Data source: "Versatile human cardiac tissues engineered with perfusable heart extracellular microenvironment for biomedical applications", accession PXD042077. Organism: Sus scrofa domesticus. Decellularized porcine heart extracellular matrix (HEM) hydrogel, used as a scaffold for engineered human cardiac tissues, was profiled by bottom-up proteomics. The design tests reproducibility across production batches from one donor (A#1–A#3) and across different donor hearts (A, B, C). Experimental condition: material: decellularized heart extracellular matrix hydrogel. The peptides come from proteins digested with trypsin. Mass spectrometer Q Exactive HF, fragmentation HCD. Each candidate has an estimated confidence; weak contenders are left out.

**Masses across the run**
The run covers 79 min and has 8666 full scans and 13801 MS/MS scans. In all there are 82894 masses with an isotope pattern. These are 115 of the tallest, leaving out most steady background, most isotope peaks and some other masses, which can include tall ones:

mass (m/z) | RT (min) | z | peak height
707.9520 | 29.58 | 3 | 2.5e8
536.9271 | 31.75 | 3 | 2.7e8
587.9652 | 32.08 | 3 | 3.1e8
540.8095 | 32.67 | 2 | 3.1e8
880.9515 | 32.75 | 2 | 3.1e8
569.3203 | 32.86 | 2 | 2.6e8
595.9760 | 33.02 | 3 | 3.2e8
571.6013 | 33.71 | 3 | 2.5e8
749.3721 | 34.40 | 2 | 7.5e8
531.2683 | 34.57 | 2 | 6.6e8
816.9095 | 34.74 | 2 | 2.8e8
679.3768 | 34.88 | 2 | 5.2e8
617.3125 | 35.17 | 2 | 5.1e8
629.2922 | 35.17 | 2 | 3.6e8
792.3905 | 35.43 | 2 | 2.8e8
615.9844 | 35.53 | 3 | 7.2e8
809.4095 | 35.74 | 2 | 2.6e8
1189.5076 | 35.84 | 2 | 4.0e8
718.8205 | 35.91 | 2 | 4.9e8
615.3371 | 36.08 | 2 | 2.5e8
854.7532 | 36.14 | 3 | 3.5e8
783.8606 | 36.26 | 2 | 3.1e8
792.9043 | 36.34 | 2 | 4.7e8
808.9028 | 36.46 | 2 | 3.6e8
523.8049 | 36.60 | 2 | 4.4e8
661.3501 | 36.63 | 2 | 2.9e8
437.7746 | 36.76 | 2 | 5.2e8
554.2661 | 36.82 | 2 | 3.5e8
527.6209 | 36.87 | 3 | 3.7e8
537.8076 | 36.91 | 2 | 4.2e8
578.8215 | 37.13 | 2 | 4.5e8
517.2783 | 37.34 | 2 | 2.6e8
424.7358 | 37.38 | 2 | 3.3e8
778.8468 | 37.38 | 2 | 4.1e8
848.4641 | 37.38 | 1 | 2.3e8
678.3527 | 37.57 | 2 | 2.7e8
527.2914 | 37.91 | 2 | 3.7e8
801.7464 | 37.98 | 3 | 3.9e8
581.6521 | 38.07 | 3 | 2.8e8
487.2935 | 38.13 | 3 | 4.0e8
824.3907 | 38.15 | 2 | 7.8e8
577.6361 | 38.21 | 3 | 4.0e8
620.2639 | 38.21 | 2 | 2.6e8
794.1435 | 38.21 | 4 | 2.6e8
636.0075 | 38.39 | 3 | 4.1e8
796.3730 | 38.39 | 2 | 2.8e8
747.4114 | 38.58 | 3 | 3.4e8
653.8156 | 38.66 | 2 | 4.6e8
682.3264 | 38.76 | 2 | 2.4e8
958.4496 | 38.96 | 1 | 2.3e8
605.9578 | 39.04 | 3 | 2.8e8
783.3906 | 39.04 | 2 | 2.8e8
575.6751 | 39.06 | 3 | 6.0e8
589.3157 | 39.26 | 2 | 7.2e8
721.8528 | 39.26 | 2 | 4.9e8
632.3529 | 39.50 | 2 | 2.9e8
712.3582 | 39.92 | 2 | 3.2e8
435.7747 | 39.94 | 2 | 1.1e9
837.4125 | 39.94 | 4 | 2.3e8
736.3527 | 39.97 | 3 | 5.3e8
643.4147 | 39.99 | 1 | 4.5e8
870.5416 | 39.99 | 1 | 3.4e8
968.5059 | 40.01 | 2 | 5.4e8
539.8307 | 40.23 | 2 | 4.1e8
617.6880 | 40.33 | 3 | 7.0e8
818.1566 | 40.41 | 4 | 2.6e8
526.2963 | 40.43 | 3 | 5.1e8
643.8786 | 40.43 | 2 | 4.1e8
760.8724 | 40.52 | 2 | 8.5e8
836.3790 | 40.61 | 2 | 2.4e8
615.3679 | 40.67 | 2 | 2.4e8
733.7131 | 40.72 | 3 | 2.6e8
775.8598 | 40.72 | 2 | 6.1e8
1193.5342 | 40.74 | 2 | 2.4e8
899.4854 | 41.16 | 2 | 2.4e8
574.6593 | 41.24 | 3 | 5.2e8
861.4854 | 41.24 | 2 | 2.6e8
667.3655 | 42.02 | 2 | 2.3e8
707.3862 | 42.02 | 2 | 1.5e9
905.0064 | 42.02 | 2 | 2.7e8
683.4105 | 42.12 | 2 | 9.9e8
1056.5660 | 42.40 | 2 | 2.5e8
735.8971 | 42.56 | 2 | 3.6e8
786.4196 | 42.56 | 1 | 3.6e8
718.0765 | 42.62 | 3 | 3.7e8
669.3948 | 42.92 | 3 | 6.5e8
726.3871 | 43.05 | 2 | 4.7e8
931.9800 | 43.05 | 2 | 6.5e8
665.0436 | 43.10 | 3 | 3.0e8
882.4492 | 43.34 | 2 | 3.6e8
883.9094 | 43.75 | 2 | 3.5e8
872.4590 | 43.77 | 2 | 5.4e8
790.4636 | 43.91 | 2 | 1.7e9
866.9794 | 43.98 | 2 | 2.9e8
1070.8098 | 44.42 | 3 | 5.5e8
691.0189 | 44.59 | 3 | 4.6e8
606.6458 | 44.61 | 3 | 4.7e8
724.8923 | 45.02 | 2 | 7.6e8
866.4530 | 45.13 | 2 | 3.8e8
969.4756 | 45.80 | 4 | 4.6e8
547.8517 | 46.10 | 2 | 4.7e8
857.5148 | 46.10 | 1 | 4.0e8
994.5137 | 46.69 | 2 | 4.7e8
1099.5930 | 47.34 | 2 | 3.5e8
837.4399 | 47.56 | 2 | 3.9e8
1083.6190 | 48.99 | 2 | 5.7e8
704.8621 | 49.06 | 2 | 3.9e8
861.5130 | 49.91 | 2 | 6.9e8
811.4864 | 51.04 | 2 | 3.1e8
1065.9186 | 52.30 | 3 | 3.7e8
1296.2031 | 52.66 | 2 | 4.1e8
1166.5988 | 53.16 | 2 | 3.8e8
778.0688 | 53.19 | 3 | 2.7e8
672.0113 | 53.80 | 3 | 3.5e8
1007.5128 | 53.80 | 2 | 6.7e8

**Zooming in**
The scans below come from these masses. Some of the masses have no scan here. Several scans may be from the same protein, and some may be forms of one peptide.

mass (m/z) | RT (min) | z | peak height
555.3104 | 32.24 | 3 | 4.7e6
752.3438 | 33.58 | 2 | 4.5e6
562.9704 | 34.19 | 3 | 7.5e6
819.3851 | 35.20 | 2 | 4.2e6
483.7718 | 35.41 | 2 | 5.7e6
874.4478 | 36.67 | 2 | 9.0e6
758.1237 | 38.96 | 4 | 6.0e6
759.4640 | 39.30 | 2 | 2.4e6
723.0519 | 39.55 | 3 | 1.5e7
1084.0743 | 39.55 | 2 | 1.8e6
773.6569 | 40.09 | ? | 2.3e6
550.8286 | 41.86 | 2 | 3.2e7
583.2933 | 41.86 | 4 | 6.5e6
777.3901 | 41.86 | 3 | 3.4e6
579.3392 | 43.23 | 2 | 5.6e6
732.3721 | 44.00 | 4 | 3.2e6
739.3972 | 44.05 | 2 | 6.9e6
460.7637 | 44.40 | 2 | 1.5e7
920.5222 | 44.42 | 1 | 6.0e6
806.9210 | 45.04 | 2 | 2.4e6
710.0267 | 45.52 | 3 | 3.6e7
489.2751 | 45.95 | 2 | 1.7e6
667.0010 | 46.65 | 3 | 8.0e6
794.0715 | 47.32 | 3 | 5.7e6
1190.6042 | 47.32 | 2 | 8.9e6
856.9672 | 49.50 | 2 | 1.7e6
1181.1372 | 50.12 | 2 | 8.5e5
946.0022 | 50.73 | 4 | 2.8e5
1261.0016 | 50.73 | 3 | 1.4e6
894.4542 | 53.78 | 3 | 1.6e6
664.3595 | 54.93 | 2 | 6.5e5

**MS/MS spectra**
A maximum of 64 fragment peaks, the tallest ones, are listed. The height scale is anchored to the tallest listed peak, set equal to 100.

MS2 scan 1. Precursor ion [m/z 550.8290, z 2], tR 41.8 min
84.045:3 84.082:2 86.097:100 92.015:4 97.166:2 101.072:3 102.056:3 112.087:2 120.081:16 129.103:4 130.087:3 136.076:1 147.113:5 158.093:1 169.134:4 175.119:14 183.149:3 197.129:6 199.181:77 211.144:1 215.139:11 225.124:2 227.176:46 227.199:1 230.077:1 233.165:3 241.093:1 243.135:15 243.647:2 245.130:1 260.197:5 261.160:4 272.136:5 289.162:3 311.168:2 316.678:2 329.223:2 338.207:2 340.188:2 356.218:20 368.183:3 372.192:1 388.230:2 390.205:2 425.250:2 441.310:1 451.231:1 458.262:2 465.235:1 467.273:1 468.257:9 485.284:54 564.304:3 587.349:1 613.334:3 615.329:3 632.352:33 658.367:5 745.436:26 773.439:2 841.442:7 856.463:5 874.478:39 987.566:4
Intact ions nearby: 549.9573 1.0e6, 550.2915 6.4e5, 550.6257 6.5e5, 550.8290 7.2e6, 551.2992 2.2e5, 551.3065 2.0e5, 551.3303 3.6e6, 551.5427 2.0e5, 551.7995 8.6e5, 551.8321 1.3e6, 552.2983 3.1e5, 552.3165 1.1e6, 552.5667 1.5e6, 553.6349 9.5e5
Peak identities: y1 +R = 175.119; y2 +N = 289.162; y3 +V = 388.230; y4 +P = 485.284; y5 +F = 632.352; y5(2+) = 316.678; y6 +L = 745.436; y7 +E = 874.478; y8 +L = 987.566; b2 +LL = 227.176; b3 +E = 356.218; y1-NH3 = 158.093; y2-NH3 = 272.136; y4-H2O = 467.273; y4-NH3 = 468.257; y5-NH3 = 615.329; y7-H2O = 856.463; b3-H2O = 338.207; a2 = 199.181; int. PV-CO = 169.134; int. PV = 197.129; int. LE-CO = 215.139; int. LE-H2O = 225.124; int. LF-CO = 233.165; int. LE = 243.135; int. FP = 245.130; int. LF = 261.160; int. ELF-H2O = 372.192; int. ELF = 390.205; immonium E-H2O = 84.045; immonium L/I = 86.097; immonium E = 102.056; immonium R-NH3 = 112.087; immonium F = 120.081
Peptide call: LLELFPVNR
Probability: 0.99
Other contenders: none in contention
Protein: eIF5-mimic protein 1 (BZW2, A0A8D0PSE5)

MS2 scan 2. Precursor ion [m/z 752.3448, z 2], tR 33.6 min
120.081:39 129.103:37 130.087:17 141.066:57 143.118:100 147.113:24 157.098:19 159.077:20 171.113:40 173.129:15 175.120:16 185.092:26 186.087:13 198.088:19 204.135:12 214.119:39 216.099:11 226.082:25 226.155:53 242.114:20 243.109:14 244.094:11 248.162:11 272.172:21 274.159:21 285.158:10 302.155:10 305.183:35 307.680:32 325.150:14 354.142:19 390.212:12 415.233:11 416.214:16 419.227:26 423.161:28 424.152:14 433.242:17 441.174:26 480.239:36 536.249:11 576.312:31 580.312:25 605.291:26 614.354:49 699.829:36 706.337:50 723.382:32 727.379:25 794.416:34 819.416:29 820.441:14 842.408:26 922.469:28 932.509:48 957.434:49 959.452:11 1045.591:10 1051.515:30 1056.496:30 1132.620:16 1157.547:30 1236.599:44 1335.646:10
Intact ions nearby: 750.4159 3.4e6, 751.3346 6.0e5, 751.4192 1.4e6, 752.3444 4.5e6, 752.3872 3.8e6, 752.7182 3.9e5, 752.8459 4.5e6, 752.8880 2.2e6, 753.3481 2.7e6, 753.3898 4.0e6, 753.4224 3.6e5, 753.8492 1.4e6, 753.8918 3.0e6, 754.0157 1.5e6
Peak identities: none
Peptide call: unknown

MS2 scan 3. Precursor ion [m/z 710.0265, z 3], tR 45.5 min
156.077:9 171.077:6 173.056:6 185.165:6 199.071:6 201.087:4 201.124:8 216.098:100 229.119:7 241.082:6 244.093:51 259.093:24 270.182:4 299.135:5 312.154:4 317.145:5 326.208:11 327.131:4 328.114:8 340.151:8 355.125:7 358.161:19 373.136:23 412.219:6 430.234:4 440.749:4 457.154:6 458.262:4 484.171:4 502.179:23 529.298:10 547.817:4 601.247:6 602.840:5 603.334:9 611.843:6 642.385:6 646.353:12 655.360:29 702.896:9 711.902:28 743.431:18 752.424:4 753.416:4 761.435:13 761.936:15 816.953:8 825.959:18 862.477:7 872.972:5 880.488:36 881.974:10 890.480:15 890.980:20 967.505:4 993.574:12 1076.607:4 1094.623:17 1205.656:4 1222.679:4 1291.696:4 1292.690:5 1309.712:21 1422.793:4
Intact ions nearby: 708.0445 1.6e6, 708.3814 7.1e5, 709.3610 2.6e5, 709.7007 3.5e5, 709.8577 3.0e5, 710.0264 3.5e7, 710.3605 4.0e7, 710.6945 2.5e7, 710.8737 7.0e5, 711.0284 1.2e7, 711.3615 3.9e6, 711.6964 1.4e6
Peak identities: none
Peptide call: unassigned

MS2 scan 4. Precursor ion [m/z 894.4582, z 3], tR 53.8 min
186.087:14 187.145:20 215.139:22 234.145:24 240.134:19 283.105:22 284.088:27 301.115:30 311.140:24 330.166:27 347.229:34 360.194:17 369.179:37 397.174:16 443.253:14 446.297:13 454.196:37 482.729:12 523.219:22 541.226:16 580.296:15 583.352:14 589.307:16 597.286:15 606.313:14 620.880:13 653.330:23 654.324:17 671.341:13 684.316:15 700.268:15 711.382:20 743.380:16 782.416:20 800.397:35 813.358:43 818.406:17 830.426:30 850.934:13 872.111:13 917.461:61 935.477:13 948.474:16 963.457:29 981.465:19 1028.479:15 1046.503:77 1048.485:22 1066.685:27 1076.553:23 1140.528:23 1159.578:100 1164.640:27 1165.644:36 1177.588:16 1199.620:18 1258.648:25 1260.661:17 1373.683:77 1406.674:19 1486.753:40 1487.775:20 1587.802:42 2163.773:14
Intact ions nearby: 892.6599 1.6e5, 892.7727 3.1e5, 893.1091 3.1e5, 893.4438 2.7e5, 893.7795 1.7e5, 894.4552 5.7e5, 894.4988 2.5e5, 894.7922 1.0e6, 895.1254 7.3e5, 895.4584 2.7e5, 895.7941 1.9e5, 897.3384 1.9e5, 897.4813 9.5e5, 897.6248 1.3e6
Peak identities: y2 +SK = 234.145; y3 +L = 347.229; y4 +V = 446.297; y5 +H = 583.352; y6 +C[Carbamidomethyl] = 743.380; y7 +S = 830.426; y8 +S = 917.461; y9 +E = 1046.503; y10 +I = 1159.578; y10(2+) = 580.296; y11 +V = 1258.648; y12 +D = 1373.683; y13 +L = 1486.753; y14 +T = 1587.802; y15(2+) +L = 850.934; b2 +QG = 186.087; b3 +D = 301.115; b7 = 671.341; b8 +F = 818.406; b9 +Y = 981.465; y4-NH3(2+) = 215.139; y9-H2O = 1028.479; b3-H2O = 283.105; b3-NH3 = 284.088; b4-NH3 = 397.174; b5-NH3 = 454.196; b6-NH3 = 541.226; b7-H2O = 653.330; b8-H2O = 800.397; b9-H2O = 963.457; b10-H2O = 1076.553; b11-H2O = 1177.588; b13-NH3 = 1406.674; int. FY = 311.140; int. TLD = 330.166; int. LTLD = 443.253
Peptide call: QGDLGSLFYLTLDVIESSC[Carbamidomethyl]HVLSK
Probability: 0.99
Other contenders: none in contention
Protein: Fetuin B (FETUB, F1SFI6)

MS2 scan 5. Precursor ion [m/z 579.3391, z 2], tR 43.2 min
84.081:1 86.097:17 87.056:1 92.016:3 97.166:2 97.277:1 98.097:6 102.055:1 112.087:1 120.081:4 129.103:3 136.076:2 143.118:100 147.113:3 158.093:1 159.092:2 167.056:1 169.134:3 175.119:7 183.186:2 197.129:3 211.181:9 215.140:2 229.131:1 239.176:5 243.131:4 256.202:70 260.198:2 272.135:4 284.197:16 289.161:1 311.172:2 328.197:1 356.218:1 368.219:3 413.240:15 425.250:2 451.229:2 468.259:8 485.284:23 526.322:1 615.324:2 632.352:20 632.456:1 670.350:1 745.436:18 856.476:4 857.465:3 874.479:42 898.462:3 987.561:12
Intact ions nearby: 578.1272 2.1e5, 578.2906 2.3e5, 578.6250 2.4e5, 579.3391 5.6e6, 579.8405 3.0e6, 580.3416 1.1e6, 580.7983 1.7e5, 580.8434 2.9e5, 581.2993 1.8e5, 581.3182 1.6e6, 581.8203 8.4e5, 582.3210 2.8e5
Against scan 1, this peptide measures about 57.02 Da heavier. The peaks in common include scan 1's y1, y2, y4, y5, y6, y7 and y8. Moved by the same mass: that scan's b2 to 284.197, b3 to 413.240.
Peak identities: y1 +R = 175.119; y2 +N = 289.161; y4 +PV = 485.284; y5 +F = 632.352; y6 +L = 745.436; y7 +E = 874.479; y8 +L = 987.561; b2 +[Carbamidomethyl]-LL = 284.197; b3 +E = 413.240; b4 +L = 526.322; y1-NH3 = 158.093; y2-NH3 = 272.135; y4-NH3 = 468.259; y5-NH3 = 615.324; y7-H2O = 856.476; a1 = 143.118; a2 = 256.202; int. PV-CO = 169.134; int. PV = 197.129; int. PVN = 311.172; int. LEL = 356.218; immonium L/I = 86.097; immonium N = 87.056; immonium E = 102.055; immonium R-NH3 = 112.087; immonium F = 120.081
Peptide call: [Carbamidomethyl]-LLELFPVNR
Probability: 0.85
Other contenders: something unlisted (confidence 0.15)
Protein: eIF5-mimic protein 1 (BZW2, A0A8D0PSE5)

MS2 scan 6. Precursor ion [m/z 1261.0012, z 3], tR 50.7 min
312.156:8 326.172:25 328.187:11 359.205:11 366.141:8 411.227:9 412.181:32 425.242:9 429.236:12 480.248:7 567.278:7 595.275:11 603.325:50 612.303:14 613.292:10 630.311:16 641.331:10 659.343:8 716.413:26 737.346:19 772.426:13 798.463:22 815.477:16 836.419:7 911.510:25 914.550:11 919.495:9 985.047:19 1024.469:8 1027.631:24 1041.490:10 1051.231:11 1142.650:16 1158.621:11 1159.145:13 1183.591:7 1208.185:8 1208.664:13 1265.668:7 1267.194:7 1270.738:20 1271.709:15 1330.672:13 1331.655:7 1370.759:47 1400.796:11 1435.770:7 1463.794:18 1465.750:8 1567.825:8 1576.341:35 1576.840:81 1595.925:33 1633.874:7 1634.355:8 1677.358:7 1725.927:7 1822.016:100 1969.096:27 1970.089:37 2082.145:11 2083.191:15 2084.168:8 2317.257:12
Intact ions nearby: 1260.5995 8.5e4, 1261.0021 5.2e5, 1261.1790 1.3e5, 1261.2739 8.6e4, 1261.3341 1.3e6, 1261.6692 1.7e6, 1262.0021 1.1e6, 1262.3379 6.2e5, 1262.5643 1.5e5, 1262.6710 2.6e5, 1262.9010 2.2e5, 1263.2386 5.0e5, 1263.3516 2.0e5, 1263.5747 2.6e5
Peak identities: y3 +PSR = 359.205; y5 +PF = 603.325; y6 +L = 716.413; y7 +V = 815.477; y8 +V = 914.550; y9 +L = 1027.631; y10 +D = 1142.650; y11 +K = 1270.738; y14 +PVE = 1595.925; y14(2+) = 798.463; y16 +PE = 1822.016; y16(2+) = 911.510; y17 +F = 1969.096; y17(2+) = 985.047; y18 +L = 2082.145; y20(2+) +SF = 1158.621; y21(2+) +V = 1208.185; y22(2+) +D = 1265.668; y24(2+) +PL = 1370.759; y26(2+) +GE = 1463.794; y28(2+) +PQ = 1576.341; b3 +VDL = 328.187; b4 +T = 429.236; b6 +SN = 630.311; b10 = 1041.490; y28-NH3(2+) = 1567.825; b4-H2O = 411.227; b6-H2O = 612.303; b6-NH3 = 613.292; b10-NH3 = 1024.469; int. PLD = 326.172; int. PQGE = 412.181; int. PLDV = 425.242; int. PLDVSF = 659.343; y28(2+) M+1 = 1576.840; y17 M+1 = 1970.089
Peptide call: VDLTSNPQGEPLDVSFLFPEPVEKDLVVLPFPSR
Probability: 0.99
Other contenders: none in contention
Protein: Fetuin B (FETUB, F1SFI6)

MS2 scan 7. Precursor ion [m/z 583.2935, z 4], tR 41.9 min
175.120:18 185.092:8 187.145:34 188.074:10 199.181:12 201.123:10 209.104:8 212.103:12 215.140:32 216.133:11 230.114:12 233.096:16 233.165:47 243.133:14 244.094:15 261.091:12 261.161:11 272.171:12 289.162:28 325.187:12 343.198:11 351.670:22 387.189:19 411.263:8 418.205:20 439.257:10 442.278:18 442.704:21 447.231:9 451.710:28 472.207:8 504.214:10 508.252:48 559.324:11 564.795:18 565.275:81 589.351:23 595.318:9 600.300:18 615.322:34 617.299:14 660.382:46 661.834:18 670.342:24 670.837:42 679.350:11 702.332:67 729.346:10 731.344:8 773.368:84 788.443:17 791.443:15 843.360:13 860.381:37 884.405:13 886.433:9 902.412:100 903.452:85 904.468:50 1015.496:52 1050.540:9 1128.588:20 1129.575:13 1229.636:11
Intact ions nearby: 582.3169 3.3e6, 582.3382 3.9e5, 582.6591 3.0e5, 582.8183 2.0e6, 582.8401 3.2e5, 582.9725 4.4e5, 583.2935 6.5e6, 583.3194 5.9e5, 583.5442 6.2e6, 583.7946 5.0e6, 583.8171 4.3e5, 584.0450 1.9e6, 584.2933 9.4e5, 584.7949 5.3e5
Peak identities: y1 +R = 175.120; y2 +N = 289.162; y3 +E = 418.205; y4 +F = 565.275; y5 +H = 702.332; y5(2+) = 351.670; y6 +A = 773.368; y6(2+) = 387.189; y7 +E = 902.412; y7(2+) = 451.710; y8 +I = 1015.496; y8(2+) = 508.252; y9 +L = 1128.588; y9(2+) = 564.795; y10 +T = 1229.636; y10(2+) = 615.322; y11(2+) +Q = 679.350; b2 +ME = 261.091; b4 +KD = 504.214; b5 +L = 617.299; b6 +N = 731.344; b7 +E = 860.381; y7-H2O = 884.405; y7-H2O(2+) = 442.704; y11-H2O(2+) = 670.342; y11-NH3(2+) = 670.837; b4-NH3(2+) = 244.094; b7-NH3 = 843.360; a2 = 233.096; int. TL-CO = 187.145; int. AH = 209.104; int. QT-H2O = 212.103; int. TL = 215.140; int. QT = 230.114; int. EL = 243.133; int. LQT-H2O = 325.187; int. LQT = 343.198; int. DLNE = 472.207
Peptide call: MEKDLNELQTLIEAHFENR
Probability: 0.99
Other contenders: none in contention
Protein: Troponin T, cardiac muscle (Tnnt2, H8WGD3)
Probably co-isolated: LFDQAFGLPR [z=2] - b2 = 261.161; y2 = 272.171; y4 = 442.278; y5 = 589.351; y6 = 660.382; y7 = 788.443; y9 = 1050.540

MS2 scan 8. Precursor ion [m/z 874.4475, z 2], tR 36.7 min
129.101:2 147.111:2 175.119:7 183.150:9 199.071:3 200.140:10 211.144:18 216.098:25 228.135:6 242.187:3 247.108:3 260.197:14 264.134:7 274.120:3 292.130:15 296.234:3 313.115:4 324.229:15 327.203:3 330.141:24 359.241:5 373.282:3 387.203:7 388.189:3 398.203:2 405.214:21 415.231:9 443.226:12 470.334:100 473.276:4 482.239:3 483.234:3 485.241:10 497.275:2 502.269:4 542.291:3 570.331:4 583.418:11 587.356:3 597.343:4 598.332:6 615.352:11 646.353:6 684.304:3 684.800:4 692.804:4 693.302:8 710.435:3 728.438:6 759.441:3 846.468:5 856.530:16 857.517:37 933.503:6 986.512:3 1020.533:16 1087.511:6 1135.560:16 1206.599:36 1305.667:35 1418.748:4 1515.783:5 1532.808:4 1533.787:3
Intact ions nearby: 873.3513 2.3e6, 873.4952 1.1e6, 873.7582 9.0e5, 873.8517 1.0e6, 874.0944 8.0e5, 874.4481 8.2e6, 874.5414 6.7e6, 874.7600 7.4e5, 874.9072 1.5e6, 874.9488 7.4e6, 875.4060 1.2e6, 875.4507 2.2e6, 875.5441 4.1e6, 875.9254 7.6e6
Peak identities: y1 +R = 175.119; y3 +AI = 359.241; y6 +SAE = 646.353; y7 +L = 759.441; y8 +S = 846.468; y9 +S = 933.503; y10 +S = 1020.533; y11 +D = 1135.560; y12 +A = 1206.599; y13 +V = 1305.667; y14 +I = 1418.748; b2 +SQ = 216.098; b3 +N = 330.141; b4 +I = 443.226; b5 +V = 542.291; b2-NH3 = 199.071; b3-NH3 = 313.115; a4 = 415.231; int. NIV = 327.203
Peptide call: SQNIVADSSSLSAEAIR
Probability: 0.99
Other contenders: none in contention
Protein: Spectrin beta chain (A0A480YNX2)

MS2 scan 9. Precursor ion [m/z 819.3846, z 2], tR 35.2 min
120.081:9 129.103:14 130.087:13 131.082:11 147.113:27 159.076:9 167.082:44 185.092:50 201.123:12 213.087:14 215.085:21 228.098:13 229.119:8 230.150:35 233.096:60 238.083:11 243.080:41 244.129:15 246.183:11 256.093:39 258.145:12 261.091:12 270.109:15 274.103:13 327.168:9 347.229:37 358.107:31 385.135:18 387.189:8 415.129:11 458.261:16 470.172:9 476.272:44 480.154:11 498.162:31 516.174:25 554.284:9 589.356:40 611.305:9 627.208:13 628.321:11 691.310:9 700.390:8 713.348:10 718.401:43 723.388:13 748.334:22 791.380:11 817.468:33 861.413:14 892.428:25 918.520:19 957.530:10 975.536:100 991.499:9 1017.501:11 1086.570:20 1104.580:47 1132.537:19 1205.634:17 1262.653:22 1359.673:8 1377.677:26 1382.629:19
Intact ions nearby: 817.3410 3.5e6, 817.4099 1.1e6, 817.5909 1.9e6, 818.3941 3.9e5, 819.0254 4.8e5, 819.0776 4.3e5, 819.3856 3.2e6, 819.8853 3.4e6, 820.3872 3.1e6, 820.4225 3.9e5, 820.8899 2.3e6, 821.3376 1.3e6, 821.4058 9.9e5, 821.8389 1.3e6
Peak identities: y1 +K = 147.113; y2 +V = 246.183; y3 +T = 347.229; y4 +E = 476.272; y5 +I = 589.356; y6 +E = 718.401; y7 +V = 817.468; y8 +T = 918.520; y9 +G = 975.536; y10 +E = 1104.580; y11 +T = 1205.634; y12 +G = 1262.653; y13 +D = 1377.677; b2 +EM = 261.091; y1-H2O = 129.103; y1-NH3 = 130.087; y4-H2O = 458.261; y6-H2O = 700.390; y9-H2O = 957.530; y10-H2O = 1086.570; y13-H2O = 1359.673; b2-H2O = 243.080; b3-H2O = 358.107; b4-H2O = 415.129; b5-H2O = 516.174; a2 = 233.096; int. GT-CO = 131.082; int. GT = 159.076; int. TV = 201.123; int. VE = 229.119; int. DGT-H2O = 256.093; int. GTV = 258.145; int. DGT = 274.103; int. EGTV = 387.189
Peptide call: EMDGTEGTVEIETVK
Probability: 0.99
Other contenders: none in contention
Protein: Protein phosphatase 1E (PPM1E, I3LNY3)

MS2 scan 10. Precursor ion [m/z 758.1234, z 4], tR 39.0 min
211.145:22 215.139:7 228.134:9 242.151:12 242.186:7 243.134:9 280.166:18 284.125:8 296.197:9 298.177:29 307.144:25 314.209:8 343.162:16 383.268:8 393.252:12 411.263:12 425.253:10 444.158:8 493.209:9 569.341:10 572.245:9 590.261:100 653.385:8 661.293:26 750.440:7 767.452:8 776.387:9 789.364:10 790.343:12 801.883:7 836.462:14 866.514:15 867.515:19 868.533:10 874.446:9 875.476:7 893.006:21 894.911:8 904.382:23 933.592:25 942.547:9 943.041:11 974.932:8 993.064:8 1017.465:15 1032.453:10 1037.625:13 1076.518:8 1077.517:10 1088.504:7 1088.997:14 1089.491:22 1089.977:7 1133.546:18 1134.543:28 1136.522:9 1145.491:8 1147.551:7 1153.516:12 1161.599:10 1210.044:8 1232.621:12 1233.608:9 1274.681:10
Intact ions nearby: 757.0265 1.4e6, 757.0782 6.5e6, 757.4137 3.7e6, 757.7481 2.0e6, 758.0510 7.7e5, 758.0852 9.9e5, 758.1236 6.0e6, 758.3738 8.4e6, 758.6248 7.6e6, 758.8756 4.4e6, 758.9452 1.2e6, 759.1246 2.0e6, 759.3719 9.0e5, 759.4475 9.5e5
Peak identities: y2 +C[Carbamidomethyl]K = 307.144; y4 +GE = 493.209; y5 +P = 590.261; y6 +A = 661.293; y7 +E = 790.343; y8 +N = 904.382; y9 +L = 1017.465; y10 +A = 1088.504; y15(2+) = 789.364; y18(2+) +NQE = 974.932; y19(2+) +D = 1032.453; y20(2+) +L = 1088.997; y21(2+) +E = 1153.516; y22(2+) +L = 1210.044; b3 +LSP = 298.177; b4 +L = 411.263; y5-H2O = 572.245; b3-H2O = 280.166; b4-H2O = 393.252; a4 = 383.268; int. PL = 211.145; int. LE-CO = 215.139; int. LN = 228.134; int. LE = 243.134; int. PGE = 284.125; int. LSL-H2O = 296.197; int. LSL = 314.209; int. LDN = 343.162; int. PGEC[Carbamidomethyl] = 444.158; int. PLSLLE = 653.385; y20(2+) M+1 = 1089.491
Peptide call: LSPLSLLELDNQEHGGHTALNEAPGEC[Carbamidomethyl]K
Probability: 0.98
Other contenders: none in contention
Protein: Serpin family F member 2 (SERPINF2, A0A4X1U3Z8)

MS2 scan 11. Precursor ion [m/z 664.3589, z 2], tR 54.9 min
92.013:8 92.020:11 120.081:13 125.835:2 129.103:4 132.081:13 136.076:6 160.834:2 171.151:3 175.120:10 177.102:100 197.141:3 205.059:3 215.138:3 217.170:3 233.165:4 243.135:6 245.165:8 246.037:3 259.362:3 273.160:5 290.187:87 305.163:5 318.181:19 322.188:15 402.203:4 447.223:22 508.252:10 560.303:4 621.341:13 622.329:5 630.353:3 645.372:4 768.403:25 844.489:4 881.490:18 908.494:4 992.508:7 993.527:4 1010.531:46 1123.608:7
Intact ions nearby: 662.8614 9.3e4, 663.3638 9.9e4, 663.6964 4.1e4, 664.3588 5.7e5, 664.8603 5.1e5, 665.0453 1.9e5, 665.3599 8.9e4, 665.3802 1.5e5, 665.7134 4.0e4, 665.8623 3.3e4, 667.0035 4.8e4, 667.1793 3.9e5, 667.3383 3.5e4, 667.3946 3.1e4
Peak identities: y1 +R = 175.120; y2 +F = 322.188; y4 +GE = 508.252; y5 +L = 621.341; y6 +F = 768.403; y7 +L = 881.490; y8 +E = 1010.531; y9 +L = 1123.608; b2 +[Carbamidomethyl]-FL = 318.181; b3 +E = 447.223; b4 +L = 560.303; y2-NH3 = 305.163; a1 = 177.102; a2 = 290.187; int. LE-CO = 215.138; int. LE = 243.135; immonium F = 120.081
Peptide call: [Carbamidomethyl]-FLELFLGEFR
Probability: 0.85
Other contenders: something unlisted (confidence 0.15)
Protein: Protein phosphatase 1E (PPM1E, I3LNY3)

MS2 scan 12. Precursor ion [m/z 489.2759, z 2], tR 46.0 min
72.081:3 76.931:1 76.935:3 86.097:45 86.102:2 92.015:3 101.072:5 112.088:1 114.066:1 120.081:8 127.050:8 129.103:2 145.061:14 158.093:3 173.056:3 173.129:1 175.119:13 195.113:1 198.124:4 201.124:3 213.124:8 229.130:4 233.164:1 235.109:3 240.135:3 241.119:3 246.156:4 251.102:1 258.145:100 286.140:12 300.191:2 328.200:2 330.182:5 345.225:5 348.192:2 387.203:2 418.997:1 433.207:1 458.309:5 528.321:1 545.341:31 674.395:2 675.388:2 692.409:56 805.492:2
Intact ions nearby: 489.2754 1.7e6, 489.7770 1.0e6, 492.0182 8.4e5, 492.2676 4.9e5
Peak identities: y1 +R = 175.119; y2 +A = 246.156; y3 +V = 345.225; y4 +L = 458.309; y5 +S = 545.341; y6 +F = 692.409; y7 +L = 805.492; b1 +[Carbamidomethyl]-D = 173.056; b2 +L = 286.140; b3 +F = 433.207; y1-NH3 = 158.093; y2-NH3 = 229.130; y3-NH3 = 328.200; y6-H2O = 674.395; y6-NH3 = 675.388; a1 = 145.061; a2 = 258.145; int. SL-CO = 173.129; int. SL = 201.124; int. FS = 235.109; int. SLV = 300.191; int. LFS-H2O = 330.182; int. LFS = 348.192; immonium V = 72.081; immonium L/I = 86.097; immonium R-NH3 = 112.088; immonium F = 120.081
Peptide call: [Carbamidomethyl]-DLFSLVAR
Probability: 0.85
Other contenders: something unlisted (confidence 0.15)
Protein: Serpin family F member 2 (SERPINF2, A0A4X1U3Z8)

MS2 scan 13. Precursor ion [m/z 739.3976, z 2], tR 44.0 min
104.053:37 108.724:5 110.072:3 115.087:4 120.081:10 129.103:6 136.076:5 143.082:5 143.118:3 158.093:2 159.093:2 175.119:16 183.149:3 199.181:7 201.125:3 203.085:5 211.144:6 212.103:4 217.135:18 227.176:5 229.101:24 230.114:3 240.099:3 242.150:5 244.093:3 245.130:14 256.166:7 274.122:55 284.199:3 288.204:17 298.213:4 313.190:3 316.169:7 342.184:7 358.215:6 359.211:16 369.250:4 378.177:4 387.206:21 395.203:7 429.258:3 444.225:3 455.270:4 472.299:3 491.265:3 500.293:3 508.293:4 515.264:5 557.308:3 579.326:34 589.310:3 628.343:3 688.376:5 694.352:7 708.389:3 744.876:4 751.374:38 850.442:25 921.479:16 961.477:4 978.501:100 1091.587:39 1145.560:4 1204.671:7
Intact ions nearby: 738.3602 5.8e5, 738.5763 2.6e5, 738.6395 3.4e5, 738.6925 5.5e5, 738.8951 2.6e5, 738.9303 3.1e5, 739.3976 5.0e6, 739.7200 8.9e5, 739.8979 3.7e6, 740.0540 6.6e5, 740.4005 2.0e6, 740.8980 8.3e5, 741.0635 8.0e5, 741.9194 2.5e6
Peak identities: y1 +R = 175.119; y3 +GY = 395.203; y4 +L = 508.293; y5 +A = 579.326; y6 +D = 694.352; y7 +G = 751.374; y8 +V = 850.442; y9 +A = 921.479; y10 +G = 978.501; y11 +L = 1091.587; y12 +L = 1204.671; b2 +AA = 143.082; b3 +M = 274.122; b4 +L = 387.206; b5 +L = 500.293; b6 +G = 557.308; b7 +A = 628.343; y1-NH3 = 158.093; y3-NH3 = 378.177; y4-NH3 = 491.265; y10-NH3 = 961.477; a2 = 115.087; a4 = 359.211; a5 = 472.299; int. LL-CO = 199.181; int. AM = 203.085; int. ML-CO = 217.135; int. LL = 227.176; int. LGA = 242.150; int. GDA = 244.093; int. ML = 245.130; int. LLG = 284.199; int. AML = 316.169; int. MLL = 358.215; immonium M = 104.053; immonium Y = 136.076
Peptide call: AAMLLGAVGDALGYR
Probability: 0.99
Other contenders: none in contention
Protein: Inactive ADP-ribosyltransferase ARH2 (ADPRHL1, A0A4X1U197)

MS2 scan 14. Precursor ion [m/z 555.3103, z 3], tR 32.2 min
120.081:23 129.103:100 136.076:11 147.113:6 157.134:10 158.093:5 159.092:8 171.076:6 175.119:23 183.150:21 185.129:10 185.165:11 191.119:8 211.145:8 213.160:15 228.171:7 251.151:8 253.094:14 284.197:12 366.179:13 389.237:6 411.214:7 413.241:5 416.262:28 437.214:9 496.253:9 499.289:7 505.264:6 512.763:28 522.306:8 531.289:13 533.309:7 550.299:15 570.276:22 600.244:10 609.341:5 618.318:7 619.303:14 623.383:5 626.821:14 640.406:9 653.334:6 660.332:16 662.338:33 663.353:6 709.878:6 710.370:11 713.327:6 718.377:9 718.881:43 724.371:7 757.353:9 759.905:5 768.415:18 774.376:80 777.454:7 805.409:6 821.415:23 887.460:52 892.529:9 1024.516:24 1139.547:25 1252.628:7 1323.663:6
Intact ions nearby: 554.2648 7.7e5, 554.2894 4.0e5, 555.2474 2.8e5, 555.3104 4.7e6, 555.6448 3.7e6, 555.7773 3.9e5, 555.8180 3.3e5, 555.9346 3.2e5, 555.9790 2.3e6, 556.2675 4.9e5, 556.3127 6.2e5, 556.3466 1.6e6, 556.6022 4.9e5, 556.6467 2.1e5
Peak identities: y1 +R = 175.119; y3 +QL = 416.262; y4 +D = 531.289; y5 +E = 660.332; y6 +N = 774.376; y7 +L = 887.460; y8 +H = 1024.516; y8(2+) = 512.763; y9 +D = 1139.547; y9(2+) = 570.276; y10 +I = 1252.628; y10(2+) = 626.821; y11 +A = 1323.663; y11(2+) = 662.338; y12(2+) +L = 718.881; y13(2+) +V = 768.415; b2 +KV = 228.171; b6 = 640.406; b7(2+) +H = 389.237; y1-NH3 = 158.093; y6-NH3 = 757.353; y11-H2O(2+) = 653.334; y12-H2O(2+) = 709.878; y12-NH3(2+) = 710.370; y13-NH3(2+) = 759.905; b2-NH3 = 211.145; b6-NH3 = 623.383; int. LA-CO = 157.134; int. LA = 185.129; int. VL-CO = 185.165; int. VL = 213.160; int. HL = 251.151; int. DH = 253.094; int. VLA = 284.197; int. IDH = 366.179; int. LAID = 413.241; int. AIDH = 437.214
Peptide call: KVLAIDHLNEDQLR
Probability: 0.99
Other contenders: none in contention
Protein: Troponin T, cardiac muscle (Tnnt2, H8WGD3)

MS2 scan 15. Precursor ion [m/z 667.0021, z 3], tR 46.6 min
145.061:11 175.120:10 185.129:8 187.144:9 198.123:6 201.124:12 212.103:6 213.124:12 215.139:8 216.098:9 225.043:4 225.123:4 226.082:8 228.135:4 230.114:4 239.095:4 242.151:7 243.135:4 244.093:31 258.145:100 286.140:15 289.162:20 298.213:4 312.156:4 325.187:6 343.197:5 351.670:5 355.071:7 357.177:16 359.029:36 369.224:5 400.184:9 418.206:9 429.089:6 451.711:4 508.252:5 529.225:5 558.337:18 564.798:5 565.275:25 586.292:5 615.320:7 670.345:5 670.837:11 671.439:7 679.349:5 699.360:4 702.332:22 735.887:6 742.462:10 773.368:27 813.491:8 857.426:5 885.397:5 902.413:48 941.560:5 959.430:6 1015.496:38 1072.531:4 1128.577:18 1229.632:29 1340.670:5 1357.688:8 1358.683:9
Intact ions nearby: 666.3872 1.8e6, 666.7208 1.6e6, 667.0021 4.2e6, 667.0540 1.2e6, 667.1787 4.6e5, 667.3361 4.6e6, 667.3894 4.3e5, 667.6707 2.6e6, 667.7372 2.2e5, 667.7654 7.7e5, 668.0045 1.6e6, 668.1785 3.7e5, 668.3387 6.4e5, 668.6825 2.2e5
Relative to scan 7, this peptide measures about 331.16 Da lighter. Recurring here: scan 7's y7(2+), y8, y8(2+), y9, y9(2+), y10, y10(2+) and y11(2+). Shifted by that mass: scan 7's b5 to 286.140 (b2 here), b6 to 400.184 (b3 here), b7 to 529.225 (b4 here).
Peak identities: y1 +R = 175.120; y2 +N = 289.162; y3 +E = 418.206; y4 +F = 565.275; y5 +H = 702.332; y5(2+) = 351.670; y6 +A = 773.368; y7 +E = 902.413; y7(2+) = 451.711; y8 +I = 1015.496; y8(2+) = 508.252; y9 +L = 1128.577; y9(2+) = 564.798; y10 +T = 1229.632; y10(2+) = 615.320; y11 +Q = 1357.688; y11(2+) = 679.349; y12(2+) +L = 735.887; y14(2+) +NE = 857.426; b2 +[Carbamidomethyl]-DL = 286.140; b3 +N = 400.184; b4 +E = 529.225; y7-NH3 = 885.397; y11-NH3 = 1340.670; y11-H2O(2+) = 670.345; y11-NH3(2+) = 670.837; a1 = 145.061; a2 = 258.145; int. TL-CO = 187.144; int. QT-H2O = 212.103; int. TL = 215.139; int. NE-CO = 216.098; int. EL-H2O = 225.123; int. NE-H2O = 226.082; int. LN = 228.135; int. QT = 230.114; int. LQ = 242.151; int. EL = 243.135; int. NE = 244.093; int. LQT-H2O = 325.187; int. LQT = 343.197; int. LNE = 357.177; y11 M+1 = 1358.683
Peptide call: [Carbamidomethyl]-DLNELQTLIEAHFENR
Probability: 0.65
Other contenders: something unlisted (confidence 0.35)
Protein: Troponin T, cardiac muscle (Tnnt2, H8WGD3), if the peptide is right

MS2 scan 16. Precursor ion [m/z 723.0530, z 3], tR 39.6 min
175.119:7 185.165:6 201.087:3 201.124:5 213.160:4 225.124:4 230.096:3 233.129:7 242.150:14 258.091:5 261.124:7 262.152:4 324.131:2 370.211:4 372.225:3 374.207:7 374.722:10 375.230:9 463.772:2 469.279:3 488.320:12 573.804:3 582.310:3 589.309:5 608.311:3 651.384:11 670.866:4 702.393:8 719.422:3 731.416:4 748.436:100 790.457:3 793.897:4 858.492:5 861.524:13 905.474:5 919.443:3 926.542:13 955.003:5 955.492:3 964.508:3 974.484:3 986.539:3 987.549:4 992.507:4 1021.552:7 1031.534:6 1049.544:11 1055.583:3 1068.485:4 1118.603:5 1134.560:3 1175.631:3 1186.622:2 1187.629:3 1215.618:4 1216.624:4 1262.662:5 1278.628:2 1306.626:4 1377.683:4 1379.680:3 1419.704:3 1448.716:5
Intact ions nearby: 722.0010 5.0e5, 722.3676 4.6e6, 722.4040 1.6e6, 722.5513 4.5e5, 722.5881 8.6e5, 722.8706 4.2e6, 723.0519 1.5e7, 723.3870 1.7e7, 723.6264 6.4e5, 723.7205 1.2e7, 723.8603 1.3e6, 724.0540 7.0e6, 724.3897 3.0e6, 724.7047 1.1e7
Peak identities: y1 +R = 175.119; y2 +S = 262.152; y3 +L = 375.230; y4 +L = 488.320; y5 +Y = 651.384; y6 +P = 748.436; y6(2+) = 374.722; y7 +L = 861.524; y8 +C[Carbamidomethyl] = 1021.552; y9 +P = 1118.603; y10 +G = 1175.631; y11 +S = 1262.662; y12 +D = 1377.683; y13 +A = 1448.716; b2 +LQ = 242.150; b3 +Q = 370.211; b4 +V = 469.279; b6 +LH = 719.422; b7 +A = 790.457; b8 +D = 905.474; b9 +S = 992.507; b10 +G = 1049.544; b11(2+) +P = 573.804; b12 +C[Carbamidomethyl] = 1306.626; b13 +L = 1419.704; y6-NH3 = 731.416; y17-NH3(2+) = 955.003; b2-NH3 = 225.124; b6-NH3 = 702.393; b10-H2O = 1031.534; a12 = 1278.628; int. VL-CO = 185.165; int. LS = 201.124; int. VL = 213.160; int. PC[Carbamidomethyl]-CO = 230.096; int. PY-CO = 233.129; int. PC[Carbamidomethyl] = 258.091; int. PY = 261.124; int. HAD = 324.131; int. LPY = 374.207
Peptide call: LQQVLHADSGPC[Carbamidomethyl]LPYLLSR
Probability: 0.99
Other contenders: none in contention
Protein: Serpin family F member 2 (SERPINF2, A0A4X1U3Z8)

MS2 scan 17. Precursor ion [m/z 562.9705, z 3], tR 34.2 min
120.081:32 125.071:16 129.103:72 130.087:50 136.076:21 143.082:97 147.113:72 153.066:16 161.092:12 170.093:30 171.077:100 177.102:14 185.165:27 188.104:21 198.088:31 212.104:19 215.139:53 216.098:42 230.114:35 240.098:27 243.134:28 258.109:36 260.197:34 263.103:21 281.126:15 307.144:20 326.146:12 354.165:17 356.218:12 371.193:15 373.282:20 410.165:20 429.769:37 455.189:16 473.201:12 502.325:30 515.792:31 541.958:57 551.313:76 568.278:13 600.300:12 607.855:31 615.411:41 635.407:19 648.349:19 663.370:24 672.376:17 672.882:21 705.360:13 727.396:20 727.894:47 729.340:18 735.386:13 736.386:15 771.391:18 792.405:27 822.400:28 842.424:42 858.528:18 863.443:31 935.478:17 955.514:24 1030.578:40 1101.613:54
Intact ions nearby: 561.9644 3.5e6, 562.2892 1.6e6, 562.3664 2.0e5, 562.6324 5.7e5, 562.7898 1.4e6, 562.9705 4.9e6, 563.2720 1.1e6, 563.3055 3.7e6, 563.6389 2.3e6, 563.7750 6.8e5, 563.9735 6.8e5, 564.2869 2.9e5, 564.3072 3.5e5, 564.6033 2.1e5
Peak identities: y1 +K = 147.113; y2 +L = 260.197; y3 +L = 373.282; y4 +E = 502.325; y9 = 1030.578; y9(2+) = 515.792; y1-H2O = 129.103; y1-NH3 = 130.087; b3-NH3 = 326.146
Peptide call: REGWQGLDRSELLK
Probability: 0.80
Other contenders: something unlisted (confidence 0.20)
Protein: IQ motif containing M (IQCM, A0A287BAA8), if the peptide is right

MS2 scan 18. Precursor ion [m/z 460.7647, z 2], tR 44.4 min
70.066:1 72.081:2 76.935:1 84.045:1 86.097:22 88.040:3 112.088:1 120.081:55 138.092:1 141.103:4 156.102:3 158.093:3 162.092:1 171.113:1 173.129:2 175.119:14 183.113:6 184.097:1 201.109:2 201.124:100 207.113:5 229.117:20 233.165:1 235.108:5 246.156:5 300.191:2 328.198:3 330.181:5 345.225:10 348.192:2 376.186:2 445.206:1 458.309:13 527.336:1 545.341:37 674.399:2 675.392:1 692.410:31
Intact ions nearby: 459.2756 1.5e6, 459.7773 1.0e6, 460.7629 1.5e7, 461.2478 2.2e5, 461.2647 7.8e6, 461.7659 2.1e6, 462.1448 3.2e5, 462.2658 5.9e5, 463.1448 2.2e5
Relative to scan 12, this peptide measures about 57.02 Da lighter. Shared peaks include that scan's y1, y2, y3, y4, y5 and y6. Shifted by that mass: that scan's b2 to 229.117, b3 to 376.186.
Peak identities: y1 +R = 175.119; y2 +A = 246.156; y3 +V = 345.225; y4 +L = 458.309; y5 +S = 545.341; y6 +F = 692.410; b2 +DL = 229.117; b3 +F = 376.186; y1-NH3 = 158.093; y3-NH3 = 328.198; y5-H2O = 527.336; y6-H2O = 674.399; b4-H2O = 445.206; a1 = 88.040; a2 = 201.124; a3 = 348.192; int. VA = 171.113; int. FS-CO = 207.113; int. FS = 235.108; int. SLV = 300.191; immonium V = 72.081; immonium L/I = 86.097; immonium R-NH3 = 112.088; immonium F = 120.081
Peptide call: DLFSLVAR
Probability: 0.99
Other contenders: none in contention
Protein: Serpin family F member 2 (SERPINF2, A0A4X1U3Z8)

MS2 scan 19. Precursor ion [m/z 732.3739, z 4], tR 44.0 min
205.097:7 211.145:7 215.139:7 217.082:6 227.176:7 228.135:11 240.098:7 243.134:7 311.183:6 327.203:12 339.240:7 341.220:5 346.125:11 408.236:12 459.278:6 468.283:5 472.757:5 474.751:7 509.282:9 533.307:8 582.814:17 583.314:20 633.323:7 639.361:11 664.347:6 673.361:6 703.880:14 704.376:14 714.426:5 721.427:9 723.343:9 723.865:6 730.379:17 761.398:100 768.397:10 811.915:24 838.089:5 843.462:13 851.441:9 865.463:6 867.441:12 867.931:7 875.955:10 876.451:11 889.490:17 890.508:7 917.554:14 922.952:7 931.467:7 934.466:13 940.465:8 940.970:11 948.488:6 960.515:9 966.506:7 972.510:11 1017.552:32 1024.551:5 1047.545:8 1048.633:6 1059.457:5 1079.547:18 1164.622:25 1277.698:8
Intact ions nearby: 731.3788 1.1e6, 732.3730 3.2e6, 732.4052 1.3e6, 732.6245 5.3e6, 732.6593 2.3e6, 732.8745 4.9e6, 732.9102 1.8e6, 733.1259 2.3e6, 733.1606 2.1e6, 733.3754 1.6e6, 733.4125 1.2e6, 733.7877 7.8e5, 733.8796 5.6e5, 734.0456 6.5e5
Peak identities: y5 = 533.307; y6 +M = 664.347; y7 +P = 761.398; y8 +K = 889.490; y9 +A = 960.515; y10 +G = 1017.552; y10(2+) = 509.282; y11 +F = 1164.622; y11(2+) = 582.814; y12 +L = 1277.698; y12(2+) = 639.361; y13(2+) +E = 703.880; y14(2+) +E = 768.397; y15(2+) +S = 811.915; y16(2+) +Q = 875.955; y17(2+) +E = 940.465; y22(3+) = 838.089; b2 +GF = 205.097; b8 = 934.466; b9 +L = 1047.545; y16-NH3(2+) = 867.441; y17-H2O(2+) = 931.467; int. PI = 211.145; int. LT = 215.139; int. SE = 217.082; int. LE = 243.134; int. PIK = 339.240; int. SEE = 346.125; int. PIKE = 468.283; int. PIKED = 583.314; int. PIKEDF = 730.379; y13(2+) M+1 = 704.376; y16(2+) M+1 = 876.451; y17(2+) M+1 = 940.970
Peptide call: GFPIKEDFLEQSEELFGAKPMSLTGR
Probability: 0.99
Other contenders: none in contention
Protein: Serpin family F member 2 (SERPINF2, A0A4X1U3Z8)

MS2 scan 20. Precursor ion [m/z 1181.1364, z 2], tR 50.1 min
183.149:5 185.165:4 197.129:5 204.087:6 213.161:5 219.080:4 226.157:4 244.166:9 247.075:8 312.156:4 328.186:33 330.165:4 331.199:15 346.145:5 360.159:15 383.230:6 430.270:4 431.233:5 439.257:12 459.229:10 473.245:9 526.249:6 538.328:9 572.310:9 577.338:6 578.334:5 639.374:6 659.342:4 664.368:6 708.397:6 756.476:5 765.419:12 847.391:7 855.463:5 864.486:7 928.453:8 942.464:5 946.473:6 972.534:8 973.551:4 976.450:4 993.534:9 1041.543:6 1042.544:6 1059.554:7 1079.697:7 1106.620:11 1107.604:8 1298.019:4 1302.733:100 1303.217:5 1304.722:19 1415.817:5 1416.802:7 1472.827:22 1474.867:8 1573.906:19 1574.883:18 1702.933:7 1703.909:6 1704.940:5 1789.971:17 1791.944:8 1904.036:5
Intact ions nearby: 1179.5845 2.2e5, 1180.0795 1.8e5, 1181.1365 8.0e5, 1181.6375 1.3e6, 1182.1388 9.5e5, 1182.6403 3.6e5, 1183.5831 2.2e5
Peak identities: y2 +PK = 244.166; y3 +S = 331.199; y4 +V = 430.270; y5 +F = 577.338; y6 +S = 664.368; y7 +T = 765.419; y8 +V = 864.486; y9 +E = 993.534; y10 +I = 1106.620; y12 +PV = 1302.733; y13 +L = 1415.817; y14 +G = 1472.827; y15 +T = 1573.906; y16 +E = 1702.933; y17 +S = 1789.971; b2 +LV = 213.161; b3 +D = 328.186; b4 +M = 459.229; b5 +L = 572.310; b6 +S = 659.342; b9 +ETG = 946.473; b10 +L = 1059.554; y2-H2O = 226.157; b9-H2O = 928.453; b10-H2O = 1041.543; a2 = 185.165; a4 = 431.233; int. PV = 197.129; int. DM-CO = 219.080; int. DM = 247.075; int. LSE-H2O = 312.156; int. LSE = 330.165; int. VDM = 346.145; int. DML = 360.159; int. PVIE = 439.257; int. PVIEV = 538.328; int. PVIEVT = 639.374; b10-H2O M+1 = 1042.544
Peptide call: LVDMLSETGLPVIEVTSFVSPK
Probability: 0.99
Other contenders: none in contention
Protein: hydroxymethylglutaryl-CoA lyase (HMGCL, I3LIL5)

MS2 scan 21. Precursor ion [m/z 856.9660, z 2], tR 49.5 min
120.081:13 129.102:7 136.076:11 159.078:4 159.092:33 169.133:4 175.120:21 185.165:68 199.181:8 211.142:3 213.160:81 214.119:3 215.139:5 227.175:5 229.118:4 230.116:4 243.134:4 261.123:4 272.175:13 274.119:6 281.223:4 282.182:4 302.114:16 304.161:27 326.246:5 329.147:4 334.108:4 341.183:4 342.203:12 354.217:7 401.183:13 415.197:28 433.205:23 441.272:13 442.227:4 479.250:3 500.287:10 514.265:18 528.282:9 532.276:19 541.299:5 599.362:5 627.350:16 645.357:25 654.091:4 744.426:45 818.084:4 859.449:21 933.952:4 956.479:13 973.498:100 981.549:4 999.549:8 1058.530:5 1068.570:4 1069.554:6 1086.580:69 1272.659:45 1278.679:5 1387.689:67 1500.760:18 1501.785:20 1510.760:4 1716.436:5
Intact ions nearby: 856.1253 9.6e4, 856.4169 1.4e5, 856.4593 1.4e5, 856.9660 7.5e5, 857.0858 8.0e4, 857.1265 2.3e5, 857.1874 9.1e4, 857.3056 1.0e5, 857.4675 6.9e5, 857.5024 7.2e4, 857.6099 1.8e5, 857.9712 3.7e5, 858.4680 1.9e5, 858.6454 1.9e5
Peak identities: y1 +R = 175.120; y2 +E = 304.161; y3 +E = 433.205; y4 +V = 532.276; y5 +L = 645.357; y6 +V = 744.426; y7 +D = 859.449; y8 +N = 973.498; y9 +I = 1086.580; y10 +W = 1272.659; y11 +D = 1387.689; y12 +I = 1500.760; b2 +VL = 213.160; b3 +I = 326.246; b4 +D = 441.272; b5 +W = 627.350; b9 = 1068.570; y3-H2O = 415.197; y4-H2O = 514.265; y8-NH3 = 956.479; y9-NH3 = 1069.554; a2 = 185.165; int. LI-CO = 199.181; int. LI = 227.175; int. ID = 229.118; int. DW-CO = 274.119; int. DW = 302.114; int. NDV = 329.147; int. LID = 342.203; int. INDV = 442.227; int. LIDW = 528.282; immonium W = 159.092
Peptide call: VLIDWINDVLVEER
Probability: 0.99
Other contenders: none in contention
Protein: Beta-parvin (A0A480MYU1)

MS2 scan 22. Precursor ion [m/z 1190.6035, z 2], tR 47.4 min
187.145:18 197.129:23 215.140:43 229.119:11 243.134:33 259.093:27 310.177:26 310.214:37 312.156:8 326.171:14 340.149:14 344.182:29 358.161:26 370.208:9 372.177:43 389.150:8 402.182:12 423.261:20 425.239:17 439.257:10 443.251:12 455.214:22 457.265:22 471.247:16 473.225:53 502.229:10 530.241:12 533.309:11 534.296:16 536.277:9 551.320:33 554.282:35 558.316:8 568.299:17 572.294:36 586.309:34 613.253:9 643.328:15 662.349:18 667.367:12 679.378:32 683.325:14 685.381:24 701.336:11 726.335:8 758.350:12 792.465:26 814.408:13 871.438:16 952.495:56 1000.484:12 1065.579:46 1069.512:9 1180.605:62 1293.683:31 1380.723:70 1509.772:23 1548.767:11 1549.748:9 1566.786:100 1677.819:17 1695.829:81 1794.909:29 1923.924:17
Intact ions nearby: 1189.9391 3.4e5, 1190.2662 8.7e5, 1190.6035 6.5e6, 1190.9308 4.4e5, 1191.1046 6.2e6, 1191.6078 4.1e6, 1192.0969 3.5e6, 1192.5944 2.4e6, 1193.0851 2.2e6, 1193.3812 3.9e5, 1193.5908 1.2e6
Peak identities: y2 +YK = 310.177; y3 +L = 423.261; y4 +Q = 551.320; y5 +Q = 679.378; y6 +L = 792.465; y7 +C[Carbamidomethyl] = 952.495; y8 +L = 1065.579; y9 +D = 1180.605; y10 +L = 1293.683; y11 +S = 1380.723; y12 +E = 1509.772; y13 +G = 1566.786; y14 +E = 1695.829; y15 +V = 1794.909; b2 +IT = 215.140; b4 +LE = 457.265; b5 +E = 586.309; b6 +V = 685.381; b8 +EG = 871.438; b9 +E = 1000.484; y4-H2O = 533.309; y4-NH3 = 534.296; y5-NH3 = 662.349; y13-H2O = 1548.767; y13-NH3 = 1549.748; y14-H2O = 1677.819; b2-H2O = 197.129; b3-H2O = 310.214; b4-H2O = 439.257; b5-H2O = 568.299; b6-H2O = 667.367; b10-H2O = 1069.512; a2 = 187.145; a5 = 558.316; int. EV = 229.119; int. LE = 243.134; int. EE = 259.093; int. TLE-H2O = 326.171; int. EEV-H2O = 340.149; int. TLE = 344.182; int. EEV = 358.161; int. LQQ = 370.208; int. LEE = 372.177; int. DLC[Carbamidomethyl] = 389.150; int. C[Carbamidomethyl]LQ = 402.182; int. LEEV = 471.247; int. TLEE = 473.225; int. C[Carbamidomethyl]LQQ = 530.241
Peptide call: ITLEEVEGESLDLC[Carbamidomethyl]LQQLYK
Probability: 0.99
Other contenders: none in contention
Protein: Protein phosphatase 1E (PPM1E, I3LNY3)

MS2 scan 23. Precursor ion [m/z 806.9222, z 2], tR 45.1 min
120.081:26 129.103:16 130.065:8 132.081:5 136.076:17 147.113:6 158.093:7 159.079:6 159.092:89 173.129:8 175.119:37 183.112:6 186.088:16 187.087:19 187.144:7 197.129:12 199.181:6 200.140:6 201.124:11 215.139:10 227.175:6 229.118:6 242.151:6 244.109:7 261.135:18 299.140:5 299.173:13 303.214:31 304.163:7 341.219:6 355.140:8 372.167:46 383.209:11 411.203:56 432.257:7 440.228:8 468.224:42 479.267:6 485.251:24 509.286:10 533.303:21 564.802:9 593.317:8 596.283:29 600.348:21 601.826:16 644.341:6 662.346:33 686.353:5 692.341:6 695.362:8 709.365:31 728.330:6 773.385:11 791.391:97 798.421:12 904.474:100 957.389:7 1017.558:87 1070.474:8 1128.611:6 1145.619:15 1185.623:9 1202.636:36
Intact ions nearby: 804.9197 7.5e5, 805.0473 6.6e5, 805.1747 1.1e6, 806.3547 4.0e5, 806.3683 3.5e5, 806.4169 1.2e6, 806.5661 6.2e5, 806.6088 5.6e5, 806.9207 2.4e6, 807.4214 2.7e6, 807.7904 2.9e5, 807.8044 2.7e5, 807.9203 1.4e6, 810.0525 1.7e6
Peak identities: y1 +R = 175.119; y2 +K = 303.214; y3 +E = 432.257; y4 +T = 533.303; y5 +E = 662.346; y6 +E = 791.391; y7 +I = 904.474; y8 +L = 1017.558; y8(2+) = 509.286; y9 +Q = 1145.619; y10 +G = 1202.636; y10(2+) = 601.826; b3 +[Gln->pyro-Glu]-QLW = 411.203; b4 +G = 468.224; b5 +Q = 596.283; b6 +L = 709.365; y1-NH3 = 158.093; y5-H2O = 644.341; y6-H2O = 773.385; y9-NH3(2+) = 564.802; y10-NH3 = 1185.623; y11-NH3(2+) = 686.353; b6-NH3 = 692.341; a2 = 197.129; a3 = 383.209; a4 = 440.228; int. GQ = 186.088; int. LI-CO = 199.181; int. LI = 227.175; int. QL = 242.151; int. WG = 244.109; int. GQL = 299.173; int. WGQ = 372.167; int. LWGQ = 485.251; immonium W = 159.092
Peptide call: [Gln->pyro-Glu]-QLWGQLIEETEKR
Probability: 0.99
Other contenders: none in contention
Protein: Spectrin beta chain (A0A480YNX2)

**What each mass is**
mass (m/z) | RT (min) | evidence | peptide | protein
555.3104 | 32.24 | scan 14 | KVLAIDHLNEDQLR | Tnnt2
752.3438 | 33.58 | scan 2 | unassigned | -
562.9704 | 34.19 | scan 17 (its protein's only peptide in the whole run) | REGWQGLDRSELLK (uncertain) | IQCM, if the peptide is right (rests on one peptide)
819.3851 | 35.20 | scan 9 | EMDGTEGTVEIETVK | PPM1E
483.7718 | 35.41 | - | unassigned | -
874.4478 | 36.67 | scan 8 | SQNIVADSSSLSAEAIR | Spectrin beta chain (A0A480YNX2)
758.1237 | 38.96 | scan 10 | LSPLSLLELDNQEHGGHTALNEAPGEC[Carbamidomethyl]K | SERPINF2
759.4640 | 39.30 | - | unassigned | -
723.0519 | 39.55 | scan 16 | LQQVLHADSGPC[Carbamidomethyl]LPYLLSR | SERPINF2
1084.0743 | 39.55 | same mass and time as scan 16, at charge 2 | LQQVLHADSGPC[Carbamidomethyl]LPYLLSR | SERPINF2
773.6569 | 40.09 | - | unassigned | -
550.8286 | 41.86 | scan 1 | LLELFPVNR | BZW2
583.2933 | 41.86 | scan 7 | MEKDLNELQTLIEAHFENR | Tnnt2
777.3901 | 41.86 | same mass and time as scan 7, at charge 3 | MEKDLNELQTLIEAHFENR | Tnnt2
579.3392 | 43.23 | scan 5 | [Carbamidomethyl]-LLELFPVNR | BZW2
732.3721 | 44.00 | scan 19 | GFPIKEDFLEQSEELFGAKPMSLTGR | SERPINF2
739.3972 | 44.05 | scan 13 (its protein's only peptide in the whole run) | AAMLLGAVGDALGYR | ADPRHL1 (rests on one peptide)
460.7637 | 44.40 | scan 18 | DLFSLVAR | SERPINF2
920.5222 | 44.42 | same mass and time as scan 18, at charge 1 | DLFSLVAR | SERPINF2
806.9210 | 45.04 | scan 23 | [Gln->pyro-Glu]-QLWGQLIEETEKR | Spectrin beta chain (A0A480YNX2)
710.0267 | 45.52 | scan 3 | unassigned | -
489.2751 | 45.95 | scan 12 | [Carbamidomethyl]-DLFSLVAR | SERPINF2
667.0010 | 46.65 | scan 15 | [Carbamidomethyl]-DLNELQTLIEAHFENR (uncertain) | Tnnt2, if the peptide is right
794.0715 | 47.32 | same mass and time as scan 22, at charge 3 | ITLEEVEGESLDLC[Carbamidomethyl]LQQLYK | PPM1E
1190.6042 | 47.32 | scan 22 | ITLEEVEGESLDLC[Carbamidomethyl]LQQLYK | PPM1E
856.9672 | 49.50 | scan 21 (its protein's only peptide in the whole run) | VLIDWINDVLVEER | Beta-parvin (A0A480MYU1) (rests on one peptide)
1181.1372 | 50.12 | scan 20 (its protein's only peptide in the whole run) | LVDMLSETGLPVIEVTSFVSPK | HMGCL (rests on one peptide)
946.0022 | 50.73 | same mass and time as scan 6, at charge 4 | VDLTSNPQGEPLDVSFLFPEPVEKDLVVLPFPSR | FETUB
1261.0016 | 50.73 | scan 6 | VDLTSNPQGEPLDVSFLFPEPVEKDLVVLPFPSR | FETUB
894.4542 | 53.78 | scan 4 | QGDLGSLFYLTLDVIESSC[Carbamidomethyl]HVLSK | FETUB
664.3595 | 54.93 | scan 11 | [Carbamidomethyl]-FLELFLGEFR | PPM1E

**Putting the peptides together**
- Scans 4 and 6: 2 peptides of Fetuin B (FETUB, F1SFI6). These scans cover residues 76-99 and 323-356 of its 377 residues.
- Scans 7 and 14: 2 peptides of Troponin T, cardiac muscle (Tnnt2, H8WGD3). These scans cover residues 105-123 and 226-239 of its 297 residues. Scan 15 may belong here too.
- Scans 8 and 23: 2 peptides of Spectrin beta chain (A0A480YNX2). These scans cover residues 1557-1573 and 1581-1593 of its 2373 residues.
- Scans 9, 11 and 22: 3 peptides of Protein phosphatase 1E (PPM1E, I3LNY3). These scans cover residues 14-23, 130-149 and 181-195 of its 750 residues.
- Scans 10, 12, 16, 18 and 19: 4 peptides of Serpin family F member 2 (SERPINF2, A0A4X1U3Z8). These scans cover residues 193-220, 241-248, 281-299 and 320-345 of its 640 residues.